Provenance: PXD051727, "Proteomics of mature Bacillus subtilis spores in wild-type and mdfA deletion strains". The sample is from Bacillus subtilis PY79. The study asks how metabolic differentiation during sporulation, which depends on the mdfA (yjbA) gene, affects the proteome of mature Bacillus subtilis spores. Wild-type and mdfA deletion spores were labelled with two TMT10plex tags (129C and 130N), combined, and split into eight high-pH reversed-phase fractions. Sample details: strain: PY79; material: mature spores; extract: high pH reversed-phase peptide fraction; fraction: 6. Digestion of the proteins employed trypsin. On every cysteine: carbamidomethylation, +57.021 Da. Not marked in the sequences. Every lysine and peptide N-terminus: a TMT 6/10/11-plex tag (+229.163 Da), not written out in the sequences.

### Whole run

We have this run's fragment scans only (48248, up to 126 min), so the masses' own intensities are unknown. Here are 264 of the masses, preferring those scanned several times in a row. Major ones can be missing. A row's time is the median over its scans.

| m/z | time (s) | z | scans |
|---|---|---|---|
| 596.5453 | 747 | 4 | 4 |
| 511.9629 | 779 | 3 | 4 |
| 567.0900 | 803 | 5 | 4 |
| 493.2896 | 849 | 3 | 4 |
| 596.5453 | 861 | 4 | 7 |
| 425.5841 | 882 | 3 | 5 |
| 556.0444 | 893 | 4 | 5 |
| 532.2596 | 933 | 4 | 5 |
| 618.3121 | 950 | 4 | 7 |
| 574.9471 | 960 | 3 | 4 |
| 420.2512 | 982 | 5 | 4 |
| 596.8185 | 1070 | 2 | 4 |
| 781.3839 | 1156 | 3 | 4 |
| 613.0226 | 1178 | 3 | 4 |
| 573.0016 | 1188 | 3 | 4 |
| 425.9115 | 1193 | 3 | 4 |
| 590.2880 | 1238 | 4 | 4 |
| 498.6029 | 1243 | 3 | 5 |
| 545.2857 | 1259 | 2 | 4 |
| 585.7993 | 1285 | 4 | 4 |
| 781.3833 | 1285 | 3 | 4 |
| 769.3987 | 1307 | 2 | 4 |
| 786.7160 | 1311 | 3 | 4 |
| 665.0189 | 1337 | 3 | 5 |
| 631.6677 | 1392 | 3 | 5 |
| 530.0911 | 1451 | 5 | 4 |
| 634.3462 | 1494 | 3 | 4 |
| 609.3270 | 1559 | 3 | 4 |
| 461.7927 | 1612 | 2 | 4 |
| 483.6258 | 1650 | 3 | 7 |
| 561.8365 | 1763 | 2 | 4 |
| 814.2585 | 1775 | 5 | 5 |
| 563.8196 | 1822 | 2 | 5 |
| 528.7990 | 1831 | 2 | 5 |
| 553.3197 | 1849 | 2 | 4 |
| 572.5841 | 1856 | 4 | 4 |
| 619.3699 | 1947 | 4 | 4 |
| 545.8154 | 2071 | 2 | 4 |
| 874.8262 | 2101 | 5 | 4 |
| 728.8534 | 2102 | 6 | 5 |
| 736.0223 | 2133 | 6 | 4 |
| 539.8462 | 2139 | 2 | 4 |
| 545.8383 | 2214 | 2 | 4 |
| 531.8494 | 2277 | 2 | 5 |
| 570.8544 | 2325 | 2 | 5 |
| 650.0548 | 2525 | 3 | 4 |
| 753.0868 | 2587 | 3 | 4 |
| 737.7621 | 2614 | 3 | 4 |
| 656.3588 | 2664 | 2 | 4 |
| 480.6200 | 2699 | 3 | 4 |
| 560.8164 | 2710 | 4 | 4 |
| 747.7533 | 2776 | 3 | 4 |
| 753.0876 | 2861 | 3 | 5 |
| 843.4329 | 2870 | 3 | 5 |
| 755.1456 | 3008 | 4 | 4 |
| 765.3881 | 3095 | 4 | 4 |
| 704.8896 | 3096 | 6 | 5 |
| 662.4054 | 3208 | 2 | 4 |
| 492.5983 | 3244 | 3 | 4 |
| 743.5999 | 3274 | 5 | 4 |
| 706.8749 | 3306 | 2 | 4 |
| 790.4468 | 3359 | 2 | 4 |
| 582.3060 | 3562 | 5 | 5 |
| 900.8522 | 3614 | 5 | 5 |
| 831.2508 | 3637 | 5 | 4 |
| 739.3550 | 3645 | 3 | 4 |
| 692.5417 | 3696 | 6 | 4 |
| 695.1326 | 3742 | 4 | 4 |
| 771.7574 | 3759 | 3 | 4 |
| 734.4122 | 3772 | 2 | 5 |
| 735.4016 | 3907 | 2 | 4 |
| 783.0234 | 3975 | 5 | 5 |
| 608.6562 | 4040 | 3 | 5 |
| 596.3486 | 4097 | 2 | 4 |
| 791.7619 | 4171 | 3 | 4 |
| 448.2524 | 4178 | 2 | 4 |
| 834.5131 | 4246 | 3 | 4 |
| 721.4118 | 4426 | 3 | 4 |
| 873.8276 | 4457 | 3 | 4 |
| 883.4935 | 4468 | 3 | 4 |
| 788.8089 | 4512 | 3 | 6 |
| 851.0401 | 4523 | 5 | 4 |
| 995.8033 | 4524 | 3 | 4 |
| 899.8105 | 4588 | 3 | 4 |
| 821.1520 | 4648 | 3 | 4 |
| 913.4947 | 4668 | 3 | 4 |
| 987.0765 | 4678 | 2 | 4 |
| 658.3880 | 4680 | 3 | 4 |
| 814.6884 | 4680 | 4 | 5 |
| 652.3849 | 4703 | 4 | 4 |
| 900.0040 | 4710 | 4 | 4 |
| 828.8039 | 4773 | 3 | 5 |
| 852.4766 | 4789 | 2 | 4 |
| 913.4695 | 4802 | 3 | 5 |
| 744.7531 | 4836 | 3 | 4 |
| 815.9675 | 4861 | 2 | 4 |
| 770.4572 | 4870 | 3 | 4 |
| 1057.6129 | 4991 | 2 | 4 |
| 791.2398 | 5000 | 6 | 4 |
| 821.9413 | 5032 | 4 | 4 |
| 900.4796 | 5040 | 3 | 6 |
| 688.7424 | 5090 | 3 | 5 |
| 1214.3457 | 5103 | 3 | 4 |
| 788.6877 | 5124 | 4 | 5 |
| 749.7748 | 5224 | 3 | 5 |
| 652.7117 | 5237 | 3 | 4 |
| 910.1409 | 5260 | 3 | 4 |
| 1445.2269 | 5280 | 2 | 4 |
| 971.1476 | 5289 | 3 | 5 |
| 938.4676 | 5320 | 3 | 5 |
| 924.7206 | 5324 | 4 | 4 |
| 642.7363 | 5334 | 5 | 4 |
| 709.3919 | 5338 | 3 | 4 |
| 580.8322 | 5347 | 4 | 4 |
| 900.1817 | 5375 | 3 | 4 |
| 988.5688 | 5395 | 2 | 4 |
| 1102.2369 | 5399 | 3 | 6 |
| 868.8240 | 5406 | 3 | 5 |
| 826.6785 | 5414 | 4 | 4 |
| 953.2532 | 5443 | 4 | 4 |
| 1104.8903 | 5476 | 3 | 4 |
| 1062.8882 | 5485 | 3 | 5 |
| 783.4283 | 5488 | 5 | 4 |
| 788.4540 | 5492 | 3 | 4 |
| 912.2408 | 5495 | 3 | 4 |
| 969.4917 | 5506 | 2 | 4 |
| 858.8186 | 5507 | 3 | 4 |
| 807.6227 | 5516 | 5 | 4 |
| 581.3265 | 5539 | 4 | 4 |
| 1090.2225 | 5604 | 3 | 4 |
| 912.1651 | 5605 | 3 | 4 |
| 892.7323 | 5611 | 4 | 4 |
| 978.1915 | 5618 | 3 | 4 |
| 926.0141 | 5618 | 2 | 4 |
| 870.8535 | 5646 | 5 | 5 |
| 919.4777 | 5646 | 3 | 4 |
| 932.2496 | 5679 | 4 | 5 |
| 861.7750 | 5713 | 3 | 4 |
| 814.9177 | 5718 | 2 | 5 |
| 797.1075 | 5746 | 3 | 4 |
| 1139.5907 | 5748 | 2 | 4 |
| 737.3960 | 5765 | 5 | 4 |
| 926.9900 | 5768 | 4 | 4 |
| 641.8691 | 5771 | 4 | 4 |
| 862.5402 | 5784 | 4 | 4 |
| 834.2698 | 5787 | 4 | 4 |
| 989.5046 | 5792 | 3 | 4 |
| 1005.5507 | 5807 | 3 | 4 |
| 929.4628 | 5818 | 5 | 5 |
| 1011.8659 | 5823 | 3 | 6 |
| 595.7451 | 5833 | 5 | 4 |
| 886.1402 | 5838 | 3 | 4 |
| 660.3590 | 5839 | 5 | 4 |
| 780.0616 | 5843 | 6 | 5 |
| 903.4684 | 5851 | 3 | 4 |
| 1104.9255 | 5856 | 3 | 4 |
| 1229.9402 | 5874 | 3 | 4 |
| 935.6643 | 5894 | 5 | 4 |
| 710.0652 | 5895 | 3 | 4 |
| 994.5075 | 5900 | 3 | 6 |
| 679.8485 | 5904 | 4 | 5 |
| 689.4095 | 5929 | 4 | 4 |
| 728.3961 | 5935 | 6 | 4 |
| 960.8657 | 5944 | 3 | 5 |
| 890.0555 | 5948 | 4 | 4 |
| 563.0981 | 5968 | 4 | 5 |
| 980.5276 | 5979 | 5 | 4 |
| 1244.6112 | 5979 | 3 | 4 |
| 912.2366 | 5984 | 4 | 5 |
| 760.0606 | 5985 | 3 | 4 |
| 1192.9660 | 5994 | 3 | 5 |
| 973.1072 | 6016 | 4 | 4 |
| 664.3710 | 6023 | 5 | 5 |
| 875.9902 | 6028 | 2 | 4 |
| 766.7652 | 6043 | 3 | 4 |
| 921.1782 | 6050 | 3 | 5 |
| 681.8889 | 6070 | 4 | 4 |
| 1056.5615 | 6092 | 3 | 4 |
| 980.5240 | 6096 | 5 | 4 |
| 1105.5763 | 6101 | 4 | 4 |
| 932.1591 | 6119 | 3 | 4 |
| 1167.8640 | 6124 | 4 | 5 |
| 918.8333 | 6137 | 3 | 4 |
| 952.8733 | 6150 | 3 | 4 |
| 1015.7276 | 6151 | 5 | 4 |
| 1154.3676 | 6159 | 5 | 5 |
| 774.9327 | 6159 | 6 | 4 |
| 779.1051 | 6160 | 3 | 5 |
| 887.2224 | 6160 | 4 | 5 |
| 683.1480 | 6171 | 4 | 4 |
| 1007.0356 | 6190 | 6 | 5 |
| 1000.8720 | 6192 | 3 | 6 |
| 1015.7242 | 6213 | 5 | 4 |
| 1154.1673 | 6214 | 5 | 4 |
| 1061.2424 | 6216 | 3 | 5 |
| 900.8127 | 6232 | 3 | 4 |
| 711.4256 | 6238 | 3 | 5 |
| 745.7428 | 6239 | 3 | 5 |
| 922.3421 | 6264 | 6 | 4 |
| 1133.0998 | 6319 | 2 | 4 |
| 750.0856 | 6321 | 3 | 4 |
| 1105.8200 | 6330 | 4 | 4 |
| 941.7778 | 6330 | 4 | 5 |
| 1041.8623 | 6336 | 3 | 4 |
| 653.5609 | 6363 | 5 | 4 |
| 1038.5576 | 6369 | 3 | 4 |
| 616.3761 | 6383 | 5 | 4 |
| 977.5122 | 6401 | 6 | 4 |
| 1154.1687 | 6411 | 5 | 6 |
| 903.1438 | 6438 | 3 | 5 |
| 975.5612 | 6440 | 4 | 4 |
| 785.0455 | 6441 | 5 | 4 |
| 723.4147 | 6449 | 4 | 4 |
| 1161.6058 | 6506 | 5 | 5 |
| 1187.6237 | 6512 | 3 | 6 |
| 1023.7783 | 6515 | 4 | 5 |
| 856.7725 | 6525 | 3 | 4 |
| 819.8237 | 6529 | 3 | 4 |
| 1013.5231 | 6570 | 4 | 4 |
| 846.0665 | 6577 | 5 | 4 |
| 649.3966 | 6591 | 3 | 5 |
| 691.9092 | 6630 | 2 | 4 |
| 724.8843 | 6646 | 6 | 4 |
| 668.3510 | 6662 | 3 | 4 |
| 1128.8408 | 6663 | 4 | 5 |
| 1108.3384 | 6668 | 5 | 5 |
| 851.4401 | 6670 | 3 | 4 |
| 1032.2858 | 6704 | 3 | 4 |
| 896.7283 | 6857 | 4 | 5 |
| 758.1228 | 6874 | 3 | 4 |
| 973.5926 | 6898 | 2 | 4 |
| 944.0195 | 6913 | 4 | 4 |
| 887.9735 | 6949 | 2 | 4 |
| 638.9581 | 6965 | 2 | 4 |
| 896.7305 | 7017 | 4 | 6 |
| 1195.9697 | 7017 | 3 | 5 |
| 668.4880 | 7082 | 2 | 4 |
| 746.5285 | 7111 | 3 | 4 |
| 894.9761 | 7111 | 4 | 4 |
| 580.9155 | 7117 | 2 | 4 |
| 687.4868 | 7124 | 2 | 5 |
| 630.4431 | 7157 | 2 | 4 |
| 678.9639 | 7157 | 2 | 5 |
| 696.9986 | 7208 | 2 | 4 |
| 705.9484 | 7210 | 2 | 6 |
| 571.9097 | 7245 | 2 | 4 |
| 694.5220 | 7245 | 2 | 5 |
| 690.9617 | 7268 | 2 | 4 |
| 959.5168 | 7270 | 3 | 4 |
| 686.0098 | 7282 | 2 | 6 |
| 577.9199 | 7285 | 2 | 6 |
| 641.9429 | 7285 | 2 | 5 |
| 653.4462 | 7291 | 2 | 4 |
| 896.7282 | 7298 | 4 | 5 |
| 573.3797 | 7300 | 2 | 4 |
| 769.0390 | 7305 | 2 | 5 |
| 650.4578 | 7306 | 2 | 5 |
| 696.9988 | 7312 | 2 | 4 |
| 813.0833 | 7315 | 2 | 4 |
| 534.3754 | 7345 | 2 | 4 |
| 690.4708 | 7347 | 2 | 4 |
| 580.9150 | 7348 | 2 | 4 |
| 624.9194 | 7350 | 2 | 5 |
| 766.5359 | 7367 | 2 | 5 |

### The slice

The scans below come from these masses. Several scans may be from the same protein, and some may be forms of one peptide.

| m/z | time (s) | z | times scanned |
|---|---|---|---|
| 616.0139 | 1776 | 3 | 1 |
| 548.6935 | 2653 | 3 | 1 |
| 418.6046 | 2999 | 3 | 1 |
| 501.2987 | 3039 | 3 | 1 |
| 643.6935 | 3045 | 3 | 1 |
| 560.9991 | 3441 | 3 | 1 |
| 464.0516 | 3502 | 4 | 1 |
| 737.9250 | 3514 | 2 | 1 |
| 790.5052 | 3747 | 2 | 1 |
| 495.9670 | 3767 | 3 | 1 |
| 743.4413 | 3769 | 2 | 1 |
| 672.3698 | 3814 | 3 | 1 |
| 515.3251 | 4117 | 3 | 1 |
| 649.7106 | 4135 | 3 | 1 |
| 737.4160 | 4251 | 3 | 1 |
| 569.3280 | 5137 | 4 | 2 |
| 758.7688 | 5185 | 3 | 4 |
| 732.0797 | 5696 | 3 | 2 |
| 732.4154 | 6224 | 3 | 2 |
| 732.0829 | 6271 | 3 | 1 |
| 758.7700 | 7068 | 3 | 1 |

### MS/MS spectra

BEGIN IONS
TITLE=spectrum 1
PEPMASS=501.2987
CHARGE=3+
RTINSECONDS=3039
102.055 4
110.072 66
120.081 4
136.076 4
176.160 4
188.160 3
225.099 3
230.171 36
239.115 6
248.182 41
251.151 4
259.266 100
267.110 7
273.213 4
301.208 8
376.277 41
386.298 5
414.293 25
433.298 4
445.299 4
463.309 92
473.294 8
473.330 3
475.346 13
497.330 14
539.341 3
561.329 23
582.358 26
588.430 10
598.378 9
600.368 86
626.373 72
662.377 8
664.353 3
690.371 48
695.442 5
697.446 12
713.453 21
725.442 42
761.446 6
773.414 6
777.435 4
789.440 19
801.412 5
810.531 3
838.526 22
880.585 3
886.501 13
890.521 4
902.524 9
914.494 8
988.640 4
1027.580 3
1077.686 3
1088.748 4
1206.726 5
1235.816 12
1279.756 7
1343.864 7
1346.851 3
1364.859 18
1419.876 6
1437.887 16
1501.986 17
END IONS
Peak assignments: immonium E = 102.055 | immonium H = 110.072 | HS internal = 225.099 | tag ion = 230.171 | LH internal = 251.151 | a1 = 273.213 | b1 = 301.208 | y1 = 376.277 | a2 = 386.298 | b2 = 414.293 | y2-H2O = 445.299 | y2 = 463.309 | b3-CH4SO = 497.330 | b3 = 561.329 | y3-H2O = 582.358 | y3 = 600.368 | b4-CH4SO = 626.373 | a4 = 662.377 | b4 = 690.371 | y4-H2O = 695.442 | y4 = 713.453 | b5-CH4SO = 725.442 | a5 = 761.446 | b5 = 789.440 | b6-CH4SO = 838.526 | b6 = 902.524
Possible identities:
* ALM(ox)EVLHSK, probability 99%
From: Methionine-binding lipoprotein MetQ (metQ, O32167)

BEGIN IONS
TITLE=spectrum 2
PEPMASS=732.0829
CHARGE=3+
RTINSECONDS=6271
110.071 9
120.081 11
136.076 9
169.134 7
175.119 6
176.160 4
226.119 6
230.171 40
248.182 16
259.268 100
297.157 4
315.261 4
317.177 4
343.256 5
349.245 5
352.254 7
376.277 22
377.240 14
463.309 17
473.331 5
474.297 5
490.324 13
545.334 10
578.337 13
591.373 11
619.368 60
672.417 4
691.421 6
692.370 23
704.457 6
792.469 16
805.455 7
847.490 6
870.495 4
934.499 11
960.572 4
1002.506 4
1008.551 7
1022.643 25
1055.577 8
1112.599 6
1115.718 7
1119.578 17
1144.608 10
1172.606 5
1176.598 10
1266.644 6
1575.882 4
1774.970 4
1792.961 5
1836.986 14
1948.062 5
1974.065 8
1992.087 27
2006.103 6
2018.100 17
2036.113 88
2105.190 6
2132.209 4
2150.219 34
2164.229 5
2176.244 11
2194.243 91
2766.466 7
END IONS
Peak assignments: tag ion = 230.171 | y1 = 376.277 | y2 = 463.309 | b2 = 474.297 | b3 = 545.334 | y3 = 578.337 | y4 = 691.421 | b4 = 692.370 | y5 = 792.469 | b5 = 805.455 | b6-CH4SO = 870.495 | b6 = 934.499 | b8-CH4SO = 1055.577 | b9-CH4SO = 1112.599 | b8 = 1119.578 | b9 = 1176.598 | p = 2194.243
Possible identities:
* MLAM(ox)LENAGLITLDSK, probability 90%
From: Methionine-binding lipoprotein MetQ (metQ, O32167)

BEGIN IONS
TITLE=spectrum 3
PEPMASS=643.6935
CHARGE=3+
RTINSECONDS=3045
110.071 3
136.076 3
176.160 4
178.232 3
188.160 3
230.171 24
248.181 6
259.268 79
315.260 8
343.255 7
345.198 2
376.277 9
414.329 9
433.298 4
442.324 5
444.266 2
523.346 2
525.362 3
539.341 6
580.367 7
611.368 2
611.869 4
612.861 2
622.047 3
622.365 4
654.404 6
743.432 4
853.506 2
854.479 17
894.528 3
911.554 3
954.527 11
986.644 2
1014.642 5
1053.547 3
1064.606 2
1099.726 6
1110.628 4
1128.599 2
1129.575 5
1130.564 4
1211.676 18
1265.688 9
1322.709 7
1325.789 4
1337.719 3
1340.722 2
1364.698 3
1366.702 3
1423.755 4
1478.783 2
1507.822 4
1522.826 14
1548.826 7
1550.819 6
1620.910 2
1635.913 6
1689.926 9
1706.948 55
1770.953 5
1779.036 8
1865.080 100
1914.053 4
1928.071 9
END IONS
Peak assignments: immonium Y = 136.076 | tag ion = 230.171 | a1 = 315.260 | b1 = 343.255 | y1 = 376.277 | a2 = 414.329 | b2 = 442.324 | y2 = 523.346 | b3-CH4SO = 525.362 | y3 = 580.367 | p-CH4SO 3+ = 622.365 | b4-CH4SO = 654.404 | y4 = 743.432 | b6-CH4SO = 911.554 | y6 = 954.527 | y7 = 1110.628 | y8 = 1211.676 | y9-H2O = 1322.709 | y9 = 1340.722 | y10-CH4SO = 1423.755 | y11-CH4SO = 1522.826
Possible identities:
* IVM(ox)ETRPNYGFK, probability 99%
From: Probable licABCH operon regulator (licR, P46321)

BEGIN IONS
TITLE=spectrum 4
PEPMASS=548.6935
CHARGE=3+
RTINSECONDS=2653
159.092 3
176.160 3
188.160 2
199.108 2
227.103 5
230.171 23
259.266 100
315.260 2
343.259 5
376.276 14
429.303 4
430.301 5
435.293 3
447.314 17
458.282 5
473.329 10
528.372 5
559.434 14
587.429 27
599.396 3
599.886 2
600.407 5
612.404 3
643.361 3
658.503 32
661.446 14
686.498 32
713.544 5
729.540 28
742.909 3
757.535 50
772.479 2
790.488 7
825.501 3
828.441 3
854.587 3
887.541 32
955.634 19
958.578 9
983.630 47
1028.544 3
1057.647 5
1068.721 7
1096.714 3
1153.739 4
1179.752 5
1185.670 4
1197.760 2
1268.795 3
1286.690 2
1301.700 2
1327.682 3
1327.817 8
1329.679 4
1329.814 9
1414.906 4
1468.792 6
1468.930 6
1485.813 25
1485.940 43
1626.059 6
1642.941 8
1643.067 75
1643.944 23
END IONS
Peak assignments: PE-CO internal = 199.108 | PE internal = 227.103 | tag ion = 230.171 | y1 = 376.276 | y2-H2O = 429.303 | y2 = 447.314 | a1 = 559.434 | b1 = 587.429 | a2 = 658.503 | y4 = 661.446 | b2 = 686.498 | a3 = 729.540 | b3 = 757.535 | y5-H2O = 772.479 | y5 = 790.488 | b4 = 854.587 | y6 = 887.541 | a5 = 955.634 | y7 = 958.578 | b5 = 983.630 | y8 = 1057.647 | a6 = 1068.721 | b6 = 1096.714 | b7-H2O = 1179.752 | b7 = 1197.760 | b8 = 1268.795
Possible identities:
* KVAPELTAK, probability 99%
From: Methionine-binding lipoprotein MetQ (metQ, O32167)

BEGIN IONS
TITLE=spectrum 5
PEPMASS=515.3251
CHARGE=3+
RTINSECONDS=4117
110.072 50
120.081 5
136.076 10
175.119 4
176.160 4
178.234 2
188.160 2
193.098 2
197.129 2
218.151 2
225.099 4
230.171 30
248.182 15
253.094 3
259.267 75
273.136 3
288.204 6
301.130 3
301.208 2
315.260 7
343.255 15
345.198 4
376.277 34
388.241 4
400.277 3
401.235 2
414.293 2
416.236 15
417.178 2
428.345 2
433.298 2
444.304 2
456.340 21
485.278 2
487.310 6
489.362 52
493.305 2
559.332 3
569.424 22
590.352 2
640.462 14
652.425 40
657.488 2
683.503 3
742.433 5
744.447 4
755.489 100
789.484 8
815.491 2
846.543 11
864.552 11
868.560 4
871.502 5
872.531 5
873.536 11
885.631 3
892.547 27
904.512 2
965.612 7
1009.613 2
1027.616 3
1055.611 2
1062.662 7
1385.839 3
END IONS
Peak assignments: immonium H = 110.072 | immonium Y = 136.076 | DH-CO internal = 225.099 | tag ion = 230.171 | DH internal = 253.094 | HY-CO internal = 273.136 | HY internal = 301.130 | a1 = 315.260 | b1 = 343.255 | y1 = 376.277 | a2 = 428.345 | b2 = 456.340 | y2 = 489.362 | b3 = 569.424 | b4 = 640.462 | y3 = 652.425 | b5 = 755.489 | y4 = 789.484 | a6 = 864.552 | b6 = 892.547 | y5 = 904.512 | a7 = 1027.616 | b7 = 1055.611
Possible identities:
* LLLADHYLK, probability 99%
From: Probable licABCH operon regulator (licR, P46321)

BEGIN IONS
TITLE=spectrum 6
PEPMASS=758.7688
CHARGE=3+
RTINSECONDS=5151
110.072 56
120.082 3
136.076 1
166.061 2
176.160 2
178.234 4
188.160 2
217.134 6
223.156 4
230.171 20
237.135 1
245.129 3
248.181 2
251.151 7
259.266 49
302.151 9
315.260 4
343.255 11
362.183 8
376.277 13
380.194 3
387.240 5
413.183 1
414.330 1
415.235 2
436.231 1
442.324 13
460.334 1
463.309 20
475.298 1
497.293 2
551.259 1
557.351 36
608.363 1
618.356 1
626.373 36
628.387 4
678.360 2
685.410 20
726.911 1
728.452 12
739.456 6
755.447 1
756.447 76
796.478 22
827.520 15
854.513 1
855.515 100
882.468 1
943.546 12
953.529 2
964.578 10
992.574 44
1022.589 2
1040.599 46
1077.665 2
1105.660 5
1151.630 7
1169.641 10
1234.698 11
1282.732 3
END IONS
Peak assignments: immonium H = 110.072 | immonium F = 120.082 | immonium Y = 136.076 | PF-CO internal = 217.134 | y2-H2O 2+ = 223.156 | tag ion = 230.171 | VH internal = 237.135 | PF internal = 245.129 | HL internal = 251.151 | PFG internal = 302.151 | a1 = 315.260 | b1 = 343.255 | HLE-H2O internal = 362.183 | y1 = 376.277 | HLE internal = 380.194 | a2 = 414.330 | PFGI internal = 415.235 | b2 = 442.324 | y2 = 463.309 | b3 = 557.351 | y3-H2O = 608.363 | y3 = 626.373 | b4 = 628.387 | b5 = 685.410 | a6 = 728.452 | y4 = 739.456 | b6 = 756.447 | y5 = 796.478 | a7 = 827.520 | b7 = 855.515 | y6 = 943.546 | a8 = 964.578 | b8 = 992.574 | y7-H2O = 1022.589 | y7 = 1040.599 | a9 = 1077.665 | b9 = 1105.660 | y8-H2O = 1151.630 | y8 = 1169.641 | b10 = 1234.698 | y9 = 1282.732
Possible identities:
* LVN(deam)AGAVHLEPFGIYSK, probability 99%
From: Methionine-binding lipoprotein MetQ (metQ, O32167)

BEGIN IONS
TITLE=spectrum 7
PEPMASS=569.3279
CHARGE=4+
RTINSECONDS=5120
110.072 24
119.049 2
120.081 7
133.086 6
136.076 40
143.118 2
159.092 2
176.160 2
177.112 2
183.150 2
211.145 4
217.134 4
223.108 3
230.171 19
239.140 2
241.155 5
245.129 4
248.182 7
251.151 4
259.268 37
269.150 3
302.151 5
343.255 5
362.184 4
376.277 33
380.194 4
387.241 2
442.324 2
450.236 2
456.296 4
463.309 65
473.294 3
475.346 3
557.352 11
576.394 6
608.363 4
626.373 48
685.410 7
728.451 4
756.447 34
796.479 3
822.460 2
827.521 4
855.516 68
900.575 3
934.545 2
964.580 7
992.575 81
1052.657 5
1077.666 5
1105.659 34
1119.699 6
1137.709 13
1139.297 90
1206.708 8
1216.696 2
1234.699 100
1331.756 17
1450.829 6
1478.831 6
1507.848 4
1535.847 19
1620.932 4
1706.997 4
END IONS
The same neutral mass as scan 6, in a different charge state. Recurring here: scan 6's b7, b8, b9, b10, y1, y2, y3 and y5.
Peak assignments: immonium H = 110.072 | immonium F = 120.081 | immonium Y = 136.076 | PF-CO internal = 217.134 | tag ion = 230.171 | PF internal = 245.129 | HL internal = 251.151 | PFG internal = 302.151 | b1 = 343.255 | HLE-H2O internal = 362.184 | y1 = 376.277 | HLE internal = 380.194 | b2 = 442.324 | y2 = 463.309 | b3 = 557.352 | y3-H2O = 608.363 | y3 = 626.373 | b5 = 685.410 | a6 = 728.451 | b6 = 756.447 | y5 = 796.479 | a7 = 827.521 | b7 = 855.516 | a8 = 964.580 | b8 = 992.575 | a9 = 1077.666 | b9 = 1105.659 | a10 = 1206.708 | b10-H2O = 1216.696 | b10 = 1234.699 | b11 = 1331.756 | a12 = 1450.829 | b12 = 1478.831 | a13 = 1507.848 | b13 = 1535.847
Possible identities:
* LVN(deam)AGAVHLEPFGIYSK, probability 99%
From: Methionine-binding lipoprotein MetQ (metQ, O32167)

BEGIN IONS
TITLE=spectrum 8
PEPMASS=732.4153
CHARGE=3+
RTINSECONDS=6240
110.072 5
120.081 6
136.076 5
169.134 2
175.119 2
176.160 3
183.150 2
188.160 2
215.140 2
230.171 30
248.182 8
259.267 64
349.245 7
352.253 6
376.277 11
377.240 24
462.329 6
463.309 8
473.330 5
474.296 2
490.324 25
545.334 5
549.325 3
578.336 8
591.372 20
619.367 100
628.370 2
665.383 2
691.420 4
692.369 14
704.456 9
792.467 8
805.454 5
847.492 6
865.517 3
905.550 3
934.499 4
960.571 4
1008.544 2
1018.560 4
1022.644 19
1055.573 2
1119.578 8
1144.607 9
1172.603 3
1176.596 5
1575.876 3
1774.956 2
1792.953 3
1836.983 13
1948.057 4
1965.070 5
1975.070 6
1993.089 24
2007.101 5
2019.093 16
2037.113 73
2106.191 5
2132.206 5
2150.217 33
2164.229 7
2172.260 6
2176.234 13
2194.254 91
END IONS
Peak assignments: tag ion = 230.171 | y1 = 376.277 | y2 = 463.309 | b2 = 474.296 | b3 = 545.334 | y3 = 578.336 | b4-CH4SO = 628.370 | y4 = 691.420 | b4 = 692.369 | y5 = 792.467 | b5 = 805.454 | y6 = 905.550 | b6 = 934.499 | b8-CH4SO = 1055.573 | b8 = 1119.578 | b9 = 1176.596
Possible identities:
* MLAM(ox)LENAGLITLDSK at M+1, probability 90%
From: Methionine-binding lipoprotein MetQ (metQ, O32167)

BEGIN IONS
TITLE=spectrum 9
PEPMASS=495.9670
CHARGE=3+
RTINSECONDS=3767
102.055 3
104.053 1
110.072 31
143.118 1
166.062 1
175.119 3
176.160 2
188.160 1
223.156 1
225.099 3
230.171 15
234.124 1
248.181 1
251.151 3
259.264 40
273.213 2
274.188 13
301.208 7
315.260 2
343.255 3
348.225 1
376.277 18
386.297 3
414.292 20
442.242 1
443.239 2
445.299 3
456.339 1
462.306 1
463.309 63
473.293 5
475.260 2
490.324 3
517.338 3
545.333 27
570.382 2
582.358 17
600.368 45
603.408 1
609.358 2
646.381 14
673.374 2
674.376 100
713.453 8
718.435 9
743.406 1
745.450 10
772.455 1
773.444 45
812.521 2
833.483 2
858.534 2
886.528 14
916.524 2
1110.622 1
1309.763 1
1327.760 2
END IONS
Relative to scan 1, the neutral mass is about 16.00 Da lighter. Recurring here: scan 1's b1, b2, y1, y2, y3 and y4. Shifted by that mass: that scan's b3 to 545.333, b4 to 674.376, b5 to 773.444, b6 to 886.528.
Peak assignments: immonium E = 102.055 | immonium M = 104.053 | immonium H = 110.072 | y2-H2O 2+ = 223.156 | HS internal = 225.099 | tag ion = 230.171 | LH internal = 251.151 | a1 = 273.213 | b1 = 301.208 | y4-H2O 2+ = 348.225 | y1 = 376.277 | a2 = 386.297 | b2 = 414.292 | y2-H2O = 445.299 | y2 = 463.309 | a3 = 517.338 | b3 = 545.333 | y3-H2O = 582.358 | y3 = 600.368 | a4 = 646.381 | b4 = 674.376 | y4 = 713.453 | a5 = 745.450 | b5 = 773.444 | y5 = 812.521 | a6 = 858.534 | b6 = 886.528 | b8 = 1110.622
Possible identities:
* ALMEVLHSK, probability 99%
From: Methionine-binding lipoprotein MetQ (metQ, O32167)

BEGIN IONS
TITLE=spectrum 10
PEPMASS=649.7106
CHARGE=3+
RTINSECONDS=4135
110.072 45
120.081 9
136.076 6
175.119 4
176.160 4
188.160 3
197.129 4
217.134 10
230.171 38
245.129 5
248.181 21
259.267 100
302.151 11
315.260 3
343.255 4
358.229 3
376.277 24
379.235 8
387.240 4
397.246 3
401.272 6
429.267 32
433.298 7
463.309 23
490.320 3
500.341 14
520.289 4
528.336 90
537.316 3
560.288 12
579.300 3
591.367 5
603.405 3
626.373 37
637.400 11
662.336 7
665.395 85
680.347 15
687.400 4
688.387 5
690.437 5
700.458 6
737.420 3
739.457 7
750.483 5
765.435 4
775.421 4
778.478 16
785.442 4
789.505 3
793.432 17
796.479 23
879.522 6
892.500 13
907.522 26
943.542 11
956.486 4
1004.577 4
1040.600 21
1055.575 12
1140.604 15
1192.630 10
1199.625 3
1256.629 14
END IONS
Relative to scan 7, this peptide measures about 327.17 Da lighter. Recurring here: that scan's y1, y2, y3 and y5. Moved by the same mass: scan 7's b5 to 358.229 (b2 here), b6 to 429.267 (b3 here), b7 to 528.336 (b4 here), b8 to 665.395 (b5 here), b9 to 778.478 (b6 here).
Peak assignments: immonium H = 110.072 | immonium F = 120.081 | immonium Y = 136.076 | PF-CO internal = 217.134 | tag ion = 230.171 | PF internal = 245.129 | PFG internal = 302.151 | b2 = 358.229 | y1 = 376.277 | a3 = 401.272 | b3 = 429.267 | y2 = 463.309 | a4 = 500.341 | b4 = 528.336 | y3 = 626.373 | a5 = 637.400 | b5 = 665.395 | y4 = 739.457 | a6 = 750.483 | b6 = 778.478 | y5 = 796.479 | a7 = 879.522 | b7 = 907.522 | y6 = 943.542 | b8 = 1004.577 | y7 = 1040.600
Possible identities:
* AGAVHLEPFGIYSK, probability 99%
From: Methionine-binding lipoprotein MetQ (metQ, O32167)

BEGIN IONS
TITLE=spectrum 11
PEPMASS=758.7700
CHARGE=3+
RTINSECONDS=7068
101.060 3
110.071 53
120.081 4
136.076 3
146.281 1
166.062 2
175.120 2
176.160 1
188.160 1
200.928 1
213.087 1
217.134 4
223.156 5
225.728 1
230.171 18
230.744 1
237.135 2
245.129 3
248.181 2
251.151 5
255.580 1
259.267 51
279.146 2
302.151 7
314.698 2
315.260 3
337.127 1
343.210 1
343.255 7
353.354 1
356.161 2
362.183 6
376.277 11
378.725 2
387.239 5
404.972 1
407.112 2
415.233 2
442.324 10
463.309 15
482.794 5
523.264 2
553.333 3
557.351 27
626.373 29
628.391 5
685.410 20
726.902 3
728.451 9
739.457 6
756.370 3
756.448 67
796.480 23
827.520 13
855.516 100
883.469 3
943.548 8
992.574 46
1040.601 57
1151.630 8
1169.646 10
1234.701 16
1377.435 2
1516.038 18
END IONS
The same precursor as scan 6, but 32 min later. Recurring here: scan 6's y1, y2, y3, y4, y5, y6, y7 and y8.
Peak assignments: immonium H = 110.071 | immonium F = 120.081 | immonium Y = 136.076 | PF-CO internal = 217.134 | y2-H2O 2+ = 223.156 | tag ion = 230.171 | VH internal = 237.135 | PF internal = 245.129 | HL internal = 251.151 | PFG internal = 302.151 | a1 = 315.260 | b1 = 343.255 | y1 = 376.277 | PFGI internal = 415.233 | b2 = 442.324 | y2 = 463.309 | b9 2+ = 553.333 | b3 = 557.351 | y3 = 626.373 | b4 = 628.391 | b5 = 685.410 | a6 = 728.451 | y4 = 739.457 | b6 = 756.448 | y5 = 796.480 | a7 = 827.520 | b7 = 855.516 | y6 = 943.548 | b8 = 992.574 | y7 = 1040.601 | y8-H2O = 1151.630 | y8 = 1169.646 | b10 = 1234.701
Possible identities:
* LVN(deam)AGAVHLEPFGIYSK, probability 99%
From: Methionine-binding lipoprotein MetQ (metQ, O32167)

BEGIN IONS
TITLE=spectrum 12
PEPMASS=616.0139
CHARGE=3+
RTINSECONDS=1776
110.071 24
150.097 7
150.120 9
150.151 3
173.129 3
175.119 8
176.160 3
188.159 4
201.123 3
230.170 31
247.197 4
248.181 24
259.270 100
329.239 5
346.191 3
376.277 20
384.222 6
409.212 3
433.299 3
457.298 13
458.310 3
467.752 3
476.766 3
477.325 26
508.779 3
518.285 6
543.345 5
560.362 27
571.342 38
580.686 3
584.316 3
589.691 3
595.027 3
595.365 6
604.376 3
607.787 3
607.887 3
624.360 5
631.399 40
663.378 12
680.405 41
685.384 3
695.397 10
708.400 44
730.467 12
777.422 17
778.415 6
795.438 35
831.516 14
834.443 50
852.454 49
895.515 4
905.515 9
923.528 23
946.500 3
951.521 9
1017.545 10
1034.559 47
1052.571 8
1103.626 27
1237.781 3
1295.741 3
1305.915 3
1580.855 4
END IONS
Peak assignments: immonium H = 110.071 | VT-CO internal = 173.129 | VT internal = 201.123 | tag ion = 230.170 | b1 = 329.239 | b4-NH3 2+ = 346.191 | y1 = 376.277 | b2 = 457.298 | b7-NH3 2+ = 467.752 | y2 = 477.325 | a3 = 543.345 | y3-CH4SO = 560.362 | b3 = 571.342 | y3 = 624.360 | y4-CH4SO = 631.399 | a4 = 680.405 | y4 = 695.397 | b4 = 708.400 | y5-CH4SO = 730.467 | b5-H2O = 777.422 | b5 = 795.438 | y6-CH4SO = 831.516 | b6-H2O = 834.443 | b6 = 852.454 | y6 = 895.515 | a7 = 923.528 | b7 = 951.521 | b8-H2O = 1034.559 | b8 = 1052.571
Possible identities:
* VQNHSGVTVAM(ox)TK, probability 99%
From: Serine-protein kinase RsbW (rsbW, P17904)

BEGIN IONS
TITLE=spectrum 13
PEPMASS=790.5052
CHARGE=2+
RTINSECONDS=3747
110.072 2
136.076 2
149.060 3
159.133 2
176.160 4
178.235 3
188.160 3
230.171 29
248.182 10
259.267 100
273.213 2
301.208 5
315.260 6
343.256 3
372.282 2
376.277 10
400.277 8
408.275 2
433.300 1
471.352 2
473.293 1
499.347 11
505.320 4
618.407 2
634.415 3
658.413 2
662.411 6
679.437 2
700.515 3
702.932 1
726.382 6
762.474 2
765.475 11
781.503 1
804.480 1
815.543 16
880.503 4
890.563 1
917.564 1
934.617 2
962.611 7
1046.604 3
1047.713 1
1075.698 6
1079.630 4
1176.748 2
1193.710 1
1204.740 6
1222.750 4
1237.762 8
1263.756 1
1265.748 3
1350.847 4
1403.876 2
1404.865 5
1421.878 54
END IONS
Peak assignments: tag ion = 230.171 | a1 = 315.260 | b1 = 343.256 | y1 = 376.277 | b4-NH3 2+ = 473.293 | y2 = 505.320 | y3 = 618.407 | b2 = 700.515 | y4 = 765.475 | p-H2O 2+ = 781.503 | b3 = 815.543 | y5 = 880.503 | a4 = 934.617 | b4 = 962.611 | b5 = 1075.698 | a6 = 1176.748 | b6 = 1204.740 | y6 = 1237.762
Possible identities:
* IKDFIEK, probability 99%
From: Methionine-binding lipoprotein MetQ (metQ, O32167)

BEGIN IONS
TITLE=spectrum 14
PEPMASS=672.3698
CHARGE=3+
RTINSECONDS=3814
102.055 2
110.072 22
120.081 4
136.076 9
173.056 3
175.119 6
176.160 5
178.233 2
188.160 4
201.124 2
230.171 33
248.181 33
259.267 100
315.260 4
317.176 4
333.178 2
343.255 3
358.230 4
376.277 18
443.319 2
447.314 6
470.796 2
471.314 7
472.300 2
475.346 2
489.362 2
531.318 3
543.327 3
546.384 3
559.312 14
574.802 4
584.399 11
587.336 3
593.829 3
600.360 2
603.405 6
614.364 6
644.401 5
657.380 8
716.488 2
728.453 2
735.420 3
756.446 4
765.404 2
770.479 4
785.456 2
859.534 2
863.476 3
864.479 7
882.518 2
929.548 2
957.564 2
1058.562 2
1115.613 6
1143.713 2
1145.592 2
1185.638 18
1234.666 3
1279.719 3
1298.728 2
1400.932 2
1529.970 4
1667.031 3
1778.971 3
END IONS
Peak assignments: immonium E = 102.055 | immonium H = 110.072 | immonium F = 120.081 | y1 = 175.119 | tag ion = 230.171 | b2 = 472.300 | b3 = 600.360 | b4 = 657.380 | a5 = 728.453 | y6 = 735.420 | b5 = 756.446 | y8 = 863.476 | y8 13C = 864.479
Possible identities:
* ELQGVLSGHGAFVQSVR at M+2, probability 60%
From: Probable licABCH operon regulator (licR, P46321), if the peptide is right

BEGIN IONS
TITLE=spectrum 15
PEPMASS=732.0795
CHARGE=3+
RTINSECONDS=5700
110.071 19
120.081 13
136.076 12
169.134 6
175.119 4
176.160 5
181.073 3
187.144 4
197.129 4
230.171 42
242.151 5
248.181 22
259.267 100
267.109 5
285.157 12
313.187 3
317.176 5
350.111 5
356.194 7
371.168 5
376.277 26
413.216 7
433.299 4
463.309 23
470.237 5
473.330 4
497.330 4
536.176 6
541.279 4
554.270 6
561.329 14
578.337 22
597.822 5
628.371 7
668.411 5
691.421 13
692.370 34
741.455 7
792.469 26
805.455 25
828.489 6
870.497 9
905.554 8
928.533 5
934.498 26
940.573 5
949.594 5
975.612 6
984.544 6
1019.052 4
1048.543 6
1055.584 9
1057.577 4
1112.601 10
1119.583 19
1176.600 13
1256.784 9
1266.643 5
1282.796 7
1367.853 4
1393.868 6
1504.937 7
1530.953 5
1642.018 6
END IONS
The same precursor as scan 2, but 10 min earlier. A modification may sit on another residue here, which would move the fragments between the two sites. The peaks in common include scan 2's b6, b8, b9, y1, y2, y3, y4 and y5.
Peak assignments: tag ion = 230.171 | AGL internal = 242.151 | NAGL internal = 356.194 | y1 = 376.277 | y2 = 463.309 | b3-CH4SO = 497.330 | b3 = 561.329 | y3 = 578.337 | b4-CH4SO = 628.371 | y4 = 691.421 | b4 = 692.370 | b5-CH4SO = 741.455 | y5 = 792.469 | b5 = 805.455 | b6-CH4SO = 870.497 | y6 = 905.554 | b6 = 934.498 | b7-CH4SO = 984.544 | b7 = 1048.543 | b8-CH4SO = 1055.584 | b9-CH4SO = 1112.601 | b8 = 1119.583 | b9 = 1176.600
Possible identities:
* M(ox)LAMLENAGLITLDSK, probability 98%
From: Methionine-binding lipoprotein MetQ (metQ, O32167)

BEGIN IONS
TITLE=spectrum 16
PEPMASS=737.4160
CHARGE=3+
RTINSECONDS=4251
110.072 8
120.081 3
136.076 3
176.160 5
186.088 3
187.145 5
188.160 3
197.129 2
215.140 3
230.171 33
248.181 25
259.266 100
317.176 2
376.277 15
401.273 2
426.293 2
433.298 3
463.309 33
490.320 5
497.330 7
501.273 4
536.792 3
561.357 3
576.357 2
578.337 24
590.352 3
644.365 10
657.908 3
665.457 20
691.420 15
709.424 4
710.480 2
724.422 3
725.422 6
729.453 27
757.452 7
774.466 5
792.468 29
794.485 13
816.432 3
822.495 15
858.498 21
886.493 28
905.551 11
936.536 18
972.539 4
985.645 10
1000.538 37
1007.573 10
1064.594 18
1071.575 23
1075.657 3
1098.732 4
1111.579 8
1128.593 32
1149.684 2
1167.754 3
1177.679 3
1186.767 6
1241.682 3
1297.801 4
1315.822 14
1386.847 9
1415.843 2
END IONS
Relative to scan 2, this peptide measures about 16.00 Da heavier. The peaks in common include that scan's y1, y2, y3, y4 and y5.
Peak assignments: tag ion = 230.171 | y1 = 376.277 | b2-CH4SO = 426.293 | y2 = 463.309 | b3-CH4SO = 497.330 | y3 = 578.337 | b4-CH4SO = 644.365 | y4 = 691.420 | b5-CH4SO = 757.452 | y5 = 792.468 | b6-CH4SO = 886.493 | y6 = 905.551 | b7-CH4SO = 1000.538 | b8-CH4SO = 1071.575 | y8 = 1075.657 | b9-CH4SO = 1128.593 | b10-CH4SO = 1241.682
Possible identities:
* M(ox)LAM(ox)LENAGLITLDSK, probability 90%
From: Methionine-binding lipoprotein MetQ (metQ, O32167)

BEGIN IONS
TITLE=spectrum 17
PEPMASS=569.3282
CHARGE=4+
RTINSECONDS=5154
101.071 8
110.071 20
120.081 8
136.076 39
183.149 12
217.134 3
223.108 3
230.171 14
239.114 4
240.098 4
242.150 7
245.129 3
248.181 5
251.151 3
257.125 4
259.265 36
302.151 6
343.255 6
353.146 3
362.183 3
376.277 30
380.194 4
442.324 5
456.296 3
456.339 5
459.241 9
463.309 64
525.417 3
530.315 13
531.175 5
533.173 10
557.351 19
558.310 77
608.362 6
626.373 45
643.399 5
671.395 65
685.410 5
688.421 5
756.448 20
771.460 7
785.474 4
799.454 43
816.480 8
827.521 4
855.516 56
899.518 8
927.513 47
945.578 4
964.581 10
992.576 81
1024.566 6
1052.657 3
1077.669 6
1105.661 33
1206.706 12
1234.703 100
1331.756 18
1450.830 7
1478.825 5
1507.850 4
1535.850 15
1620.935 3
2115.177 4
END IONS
Same neutral mass as scan 6, in a different charge state and at about the same time. The peaks in common include scan 6's b6, b7, b8, b9, b10, y1, y2 and y3.
Peak assignments: immonium H = 110.071 | immonium F = 120.081 | immonium Y = 136.076 | PF-CO internal = 217.134 | tag ion = 230.171 | PF internal = 245.129 | HL internal = 251.151 | PFG internal = 302.151 | b1 = 343.255 | HLE-H2O internal = 362.183 | y1 = 376.277 | HLE internal = 380.194 | b2 = 442.324 | y2 = 463.309 | b3 = 557.351 | y3-H2O = 608.362 | y3 = 626.373 | b5 = 685.410 | b6 = 756.448 | a7 = 827.521 | b7 = 855.516 | a8 = 964.581 | b8 = 992.576 | a9 = 1077.669 | b9 = 1105.661 | a10 = 1206.706 | b10 = 1234.703 | b11 = 1331.756 | a12 = 1450.830 | b12 = 1478.825 | a13 = 1507.850 | b13 = 1535.850
Possible identities:
* LVN(deam)AGAVHLEPFGIYSK, probability 99%
From: Methionine-binding lipoprotein MetQ (metQ, O32167)

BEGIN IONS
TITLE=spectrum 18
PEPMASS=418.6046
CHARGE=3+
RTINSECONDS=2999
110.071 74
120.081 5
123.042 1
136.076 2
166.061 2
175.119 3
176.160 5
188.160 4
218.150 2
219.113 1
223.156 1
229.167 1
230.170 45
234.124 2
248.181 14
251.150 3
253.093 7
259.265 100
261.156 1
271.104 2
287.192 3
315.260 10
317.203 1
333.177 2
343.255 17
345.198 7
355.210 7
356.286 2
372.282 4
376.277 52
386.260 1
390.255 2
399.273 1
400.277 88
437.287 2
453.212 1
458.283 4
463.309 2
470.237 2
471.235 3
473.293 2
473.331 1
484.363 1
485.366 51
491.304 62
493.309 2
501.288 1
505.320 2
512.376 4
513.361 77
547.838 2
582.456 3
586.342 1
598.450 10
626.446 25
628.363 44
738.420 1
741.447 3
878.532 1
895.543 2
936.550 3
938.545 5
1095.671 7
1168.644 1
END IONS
Peak assignments: immonium H = 110.071 | LH-CO internal = 223.156 | tag ion = 230.170 | LH internal = 251.150 | HD internal = 253.093 | a1 = 315.260 | b1 = 343.255 | a2 = 372.282 | y1 = 376.277 | b2 = 400.277 | y2-H2O = 473.293 | a3 = 485.366 | y2 = 491.304 | b3 = 513.361 | a4 = 598.450 | b4 = 626.446 | y3 = 628.363 | y4 = 741.447 | b6 = 878.532
Possible identities:
* LGILHDK, probability 99%
From: Probable licABCH operon regulator (licR, P46321)

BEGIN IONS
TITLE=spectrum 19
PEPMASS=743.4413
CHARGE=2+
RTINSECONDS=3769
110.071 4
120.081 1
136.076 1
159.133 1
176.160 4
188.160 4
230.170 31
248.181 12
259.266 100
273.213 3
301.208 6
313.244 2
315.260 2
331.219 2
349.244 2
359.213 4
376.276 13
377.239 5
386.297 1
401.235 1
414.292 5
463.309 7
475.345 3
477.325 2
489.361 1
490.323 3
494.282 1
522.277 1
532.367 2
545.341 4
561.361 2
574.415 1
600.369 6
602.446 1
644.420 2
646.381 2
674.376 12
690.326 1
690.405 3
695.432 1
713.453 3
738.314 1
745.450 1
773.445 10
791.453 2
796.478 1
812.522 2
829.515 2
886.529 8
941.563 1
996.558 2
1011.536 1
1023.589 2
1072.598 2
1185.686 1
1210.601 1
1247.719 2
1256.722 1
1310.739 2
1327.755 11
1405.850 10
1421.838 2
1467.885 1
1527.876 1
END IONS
The same neutral mass as scan 9, at another charge and at about the same time. Recurring here: scan 9's b4, b5, b6, y1, y2, y3, y4 and y5.
Peak assignments: immonium H = 110.071 | tag ion = 230.170 | a1 = 273.213 | b1 = 301.208 | y1 = 376.276 | a2 = 386.297 | b2 = 414.292 | y2 = 463.309 | y3 = 600.369 | a4 = 646.381 | b4 = 674.376 | y4 = 713.453 | a5 = 745.450 | b5 = 773.445 | y5 = 812.522 | b6 = 886.529 | y6 = 941.563 | b7 = 1023.589 | y7 = 1072.598 | y8 = 1185.686
Possible identities:
* ALMEVLHSK, probability 90%
From: Methionine-binding lipoprotein MetQ (metQ, O32167)

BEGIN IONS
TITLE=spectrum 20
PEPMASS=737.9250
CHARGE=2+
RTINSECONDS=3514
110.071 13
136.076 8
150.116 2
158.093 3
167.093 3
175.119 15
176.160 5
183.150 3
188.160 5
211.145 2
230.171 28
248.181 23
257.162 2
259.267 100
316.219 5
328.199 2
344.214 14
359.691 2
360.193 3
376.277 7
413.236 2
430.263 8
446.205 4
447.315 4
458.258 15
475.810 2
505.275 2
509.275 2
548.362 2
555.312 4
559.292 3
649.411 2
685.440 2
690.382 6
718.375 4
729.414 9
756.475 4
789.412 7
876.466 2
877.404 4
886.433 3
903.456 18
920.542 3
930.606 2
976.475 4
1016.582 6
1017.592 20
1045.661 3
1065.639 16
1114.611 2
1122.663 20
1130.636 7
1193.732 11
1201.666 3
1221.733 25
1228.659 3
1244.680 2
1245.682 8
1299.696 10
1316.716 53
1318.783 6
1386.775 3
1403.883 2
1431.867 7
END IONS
Peak assignments: immonium Y = 136.076 | y1-NH3 = 158.093 | y1 = 175.119 | tag ion = 230.171 | y2-NH3 = 257.162 | a1 = 316.219 | y3-NH3 = 328.199 | b1 = 344.214 | a2 = 430.263 | NPYA internal = 446.205 | b2 = 458.258 | b3 = 555.312 | PYANI internal = 559.292 | y6 = 685.440 | a4 = 690.382 | b4 = 718.375 | y7 = 756.475 | b5 = 789.412 | b6-NH3 = 886.433 | b6 = 903.456 | y10 = 1130.636
Possible identities:
* NNPYANIIAVR at M+1, probability 99%
From: Methionine-binding lipoprotein MetQ (metQ, O32167)

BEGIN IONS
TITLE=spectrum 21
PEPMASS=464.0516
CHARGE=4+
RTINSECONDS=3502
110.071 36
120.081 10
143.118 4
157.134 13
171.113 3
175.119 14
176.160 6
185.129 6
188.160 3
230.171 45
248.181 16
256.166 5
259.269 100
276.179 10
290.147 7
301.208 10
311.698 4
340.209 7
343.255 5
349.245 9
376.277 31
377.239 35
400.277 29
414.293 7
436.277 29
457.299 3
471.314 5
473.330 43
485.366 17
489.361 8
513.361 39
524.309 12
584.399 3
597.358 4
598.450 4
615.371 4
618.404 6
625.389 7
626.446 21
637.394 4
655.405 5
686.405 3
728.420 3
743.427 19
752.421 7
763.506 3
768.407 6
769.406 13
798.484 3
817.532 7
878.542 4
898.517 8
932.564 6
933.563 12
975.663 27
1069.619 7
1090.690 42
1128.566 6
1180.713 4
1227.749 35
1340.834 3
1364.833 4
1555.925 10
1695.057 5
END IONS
Relative to scan 18, the neutral mass is about 599.39 Da heavier. Shared peaks include that scan's b1, b2, b3, b4 and y1. Moved by the same mass: scan 18's y2 to 1090.690 (y5 here), y3 to 1227.749 (y6 here), y4 to 1340.834 (y7 here).
Peak assignments: immonium H = 110.071 | tag ion = 230.171 | b1 = 343.255 | y1 = 376.277 | b2 = 400.277 | a3 = 485.366 | y2 = 489.361 | b3 = 513.361 | a4 = 598.450 | y3 = 618.404 | b4 = 626.446 | b5 = 763.506 | y4 = 975.663 | y5 = 1090.690 | y6 = 1227.749 | y7 = 1340.834 | b8 = 1364.833
Possible identities:
* LGILHDKELK, probability 99%
From: Probable licABCH operon regulator (licR, P46321)

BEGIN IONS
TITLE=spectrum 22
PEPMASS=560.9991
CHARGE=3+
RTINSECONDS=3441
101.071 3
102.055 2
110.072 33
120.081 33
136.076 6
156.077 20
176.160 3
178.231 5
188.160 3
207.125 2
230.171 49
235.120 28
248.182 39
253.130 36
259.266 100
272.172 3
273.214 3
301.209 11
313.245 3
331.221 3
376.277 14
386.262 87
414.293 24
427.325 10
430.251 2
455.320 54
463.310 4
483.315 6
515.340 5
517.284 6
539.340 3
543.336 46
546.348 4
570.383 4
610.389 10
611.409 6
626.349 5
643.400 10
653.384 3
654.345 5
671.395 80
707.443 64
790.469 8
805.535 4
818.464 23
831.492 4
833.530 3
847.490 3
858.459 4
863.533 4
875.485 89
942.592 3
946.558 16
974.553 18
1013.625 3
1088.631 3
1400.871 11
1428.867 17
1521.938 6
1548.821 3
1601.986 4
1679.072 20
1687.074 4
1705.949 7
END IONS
Peak assignments: immonium Q = 101.071 | immonium E = 102.055 | immonium H = 110.072 | immonium F = 120.081 | y1 = 156.077 | tag ion = 230.171 | y2-H2O = 235.120 | y2 = 253.130 | a1 = 273.214 | b1 = 301.209 | b2 = 414.293 | PK-CO internal = 427.325 | PK internal = 455.320 | a3 = 515.340 | b3 = 543.336 | y3 = 610.389 | GVPK internal = 611.409 | a4 = 643.400 | b4-H2O = 653.384 | b4 = 671.395 | y4 = 707.443 | a5 = 790.469 | b5 = 818.464 | a6 = 847.490 | b6-NH3 = 858.459 | y6 = 863.533 | b6 = 875.485 | a7 = 946.558 | b7 = 974.553 | a9 = 1400.871 | b9 = 1428.867
Possible identities:
* ALEQFGVPKPH, probability 99%
From: Uncharacterized protein YcgI (ycgI, O31473)

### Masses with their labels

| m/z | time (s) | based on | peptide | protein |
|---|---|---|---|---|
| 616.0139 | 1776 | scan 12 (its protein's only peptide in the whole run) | VQNHSGVTVAM(ox)TK | rsbW (rests on one peptide) |
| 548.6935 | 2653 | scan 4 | KVAPELTAK | metQ |
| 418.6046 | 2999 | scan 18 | LGILHDK | licR |
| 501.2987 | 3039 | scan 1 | ALM(ox)EVLHSK | metQ |
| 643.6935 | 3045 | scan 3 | IVM(ox)ETRPNYGFK | licR |
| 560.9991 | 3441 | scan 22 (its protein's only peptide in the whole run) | ALEQFGVPKPH | ycgI (rests on one peptide) |
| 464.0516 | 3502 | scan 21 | LGILHDKELK | licR |
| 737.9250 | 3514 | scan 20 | NNPYANIIAVR at M+1 | metQ |
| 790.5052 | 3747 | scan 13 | IKDFIEK | metQ |
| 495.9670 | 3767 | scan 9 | ALMEVLHSK | metQ |
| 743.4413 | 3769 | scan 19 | ALMEVLHSK | metQ |
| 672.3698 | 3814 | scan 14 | ELQGVLSGHGAFVQSVR at M+2 (uncertain) | licR, if the peptide is right |
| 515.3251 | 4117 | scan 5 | LLLADHYLK | licR |
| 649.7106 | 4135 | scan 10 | AGAVHLEPFGIYSK | metQ |
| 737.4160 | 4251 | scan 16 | M(ox)LAM(ox)LENAGLITLDSK | metQ |
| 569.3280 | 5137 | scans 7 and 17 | LVN(deam)AGAVHLEPFGIYSK | metQ |
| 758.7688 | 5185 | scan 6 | LVN(deam)AGAVHLEPFGIYSK | metQ |
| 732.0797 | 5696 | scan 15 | M(ox)LAMLENAGLITLDSK | metQ |
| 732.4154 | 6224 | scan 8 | MLAM(ox)LENAGLITLDSK at M+1 | metQ |
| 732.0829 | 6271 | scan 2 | MLAM(ox)LENAGLITLDSK | metQ |
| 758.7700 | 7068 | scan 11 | LVN(deam)AGAVHLEPFGIYSK | metQ |

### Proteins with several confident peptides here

- Scans 1, 2, 4, 6, 7, 8, 9, 10, 11, 13, 15, 16, 17, 19 and 20: 7 peptides of Methionine-binding lipoprotein MetQ (metQ, O32167). These scans cover residues 103-119, 145-160, 182-190, 226-236, 247-255 and 257-263 of its 274 residues.
- Scans 3, 5, 18 and 21: 4 peptides of Probable licABCH operon regulator (licR, P46321). These scans cover residues 101-109, 140-151 and 318-327 of its 641 residues. Scan 14 may belong here too.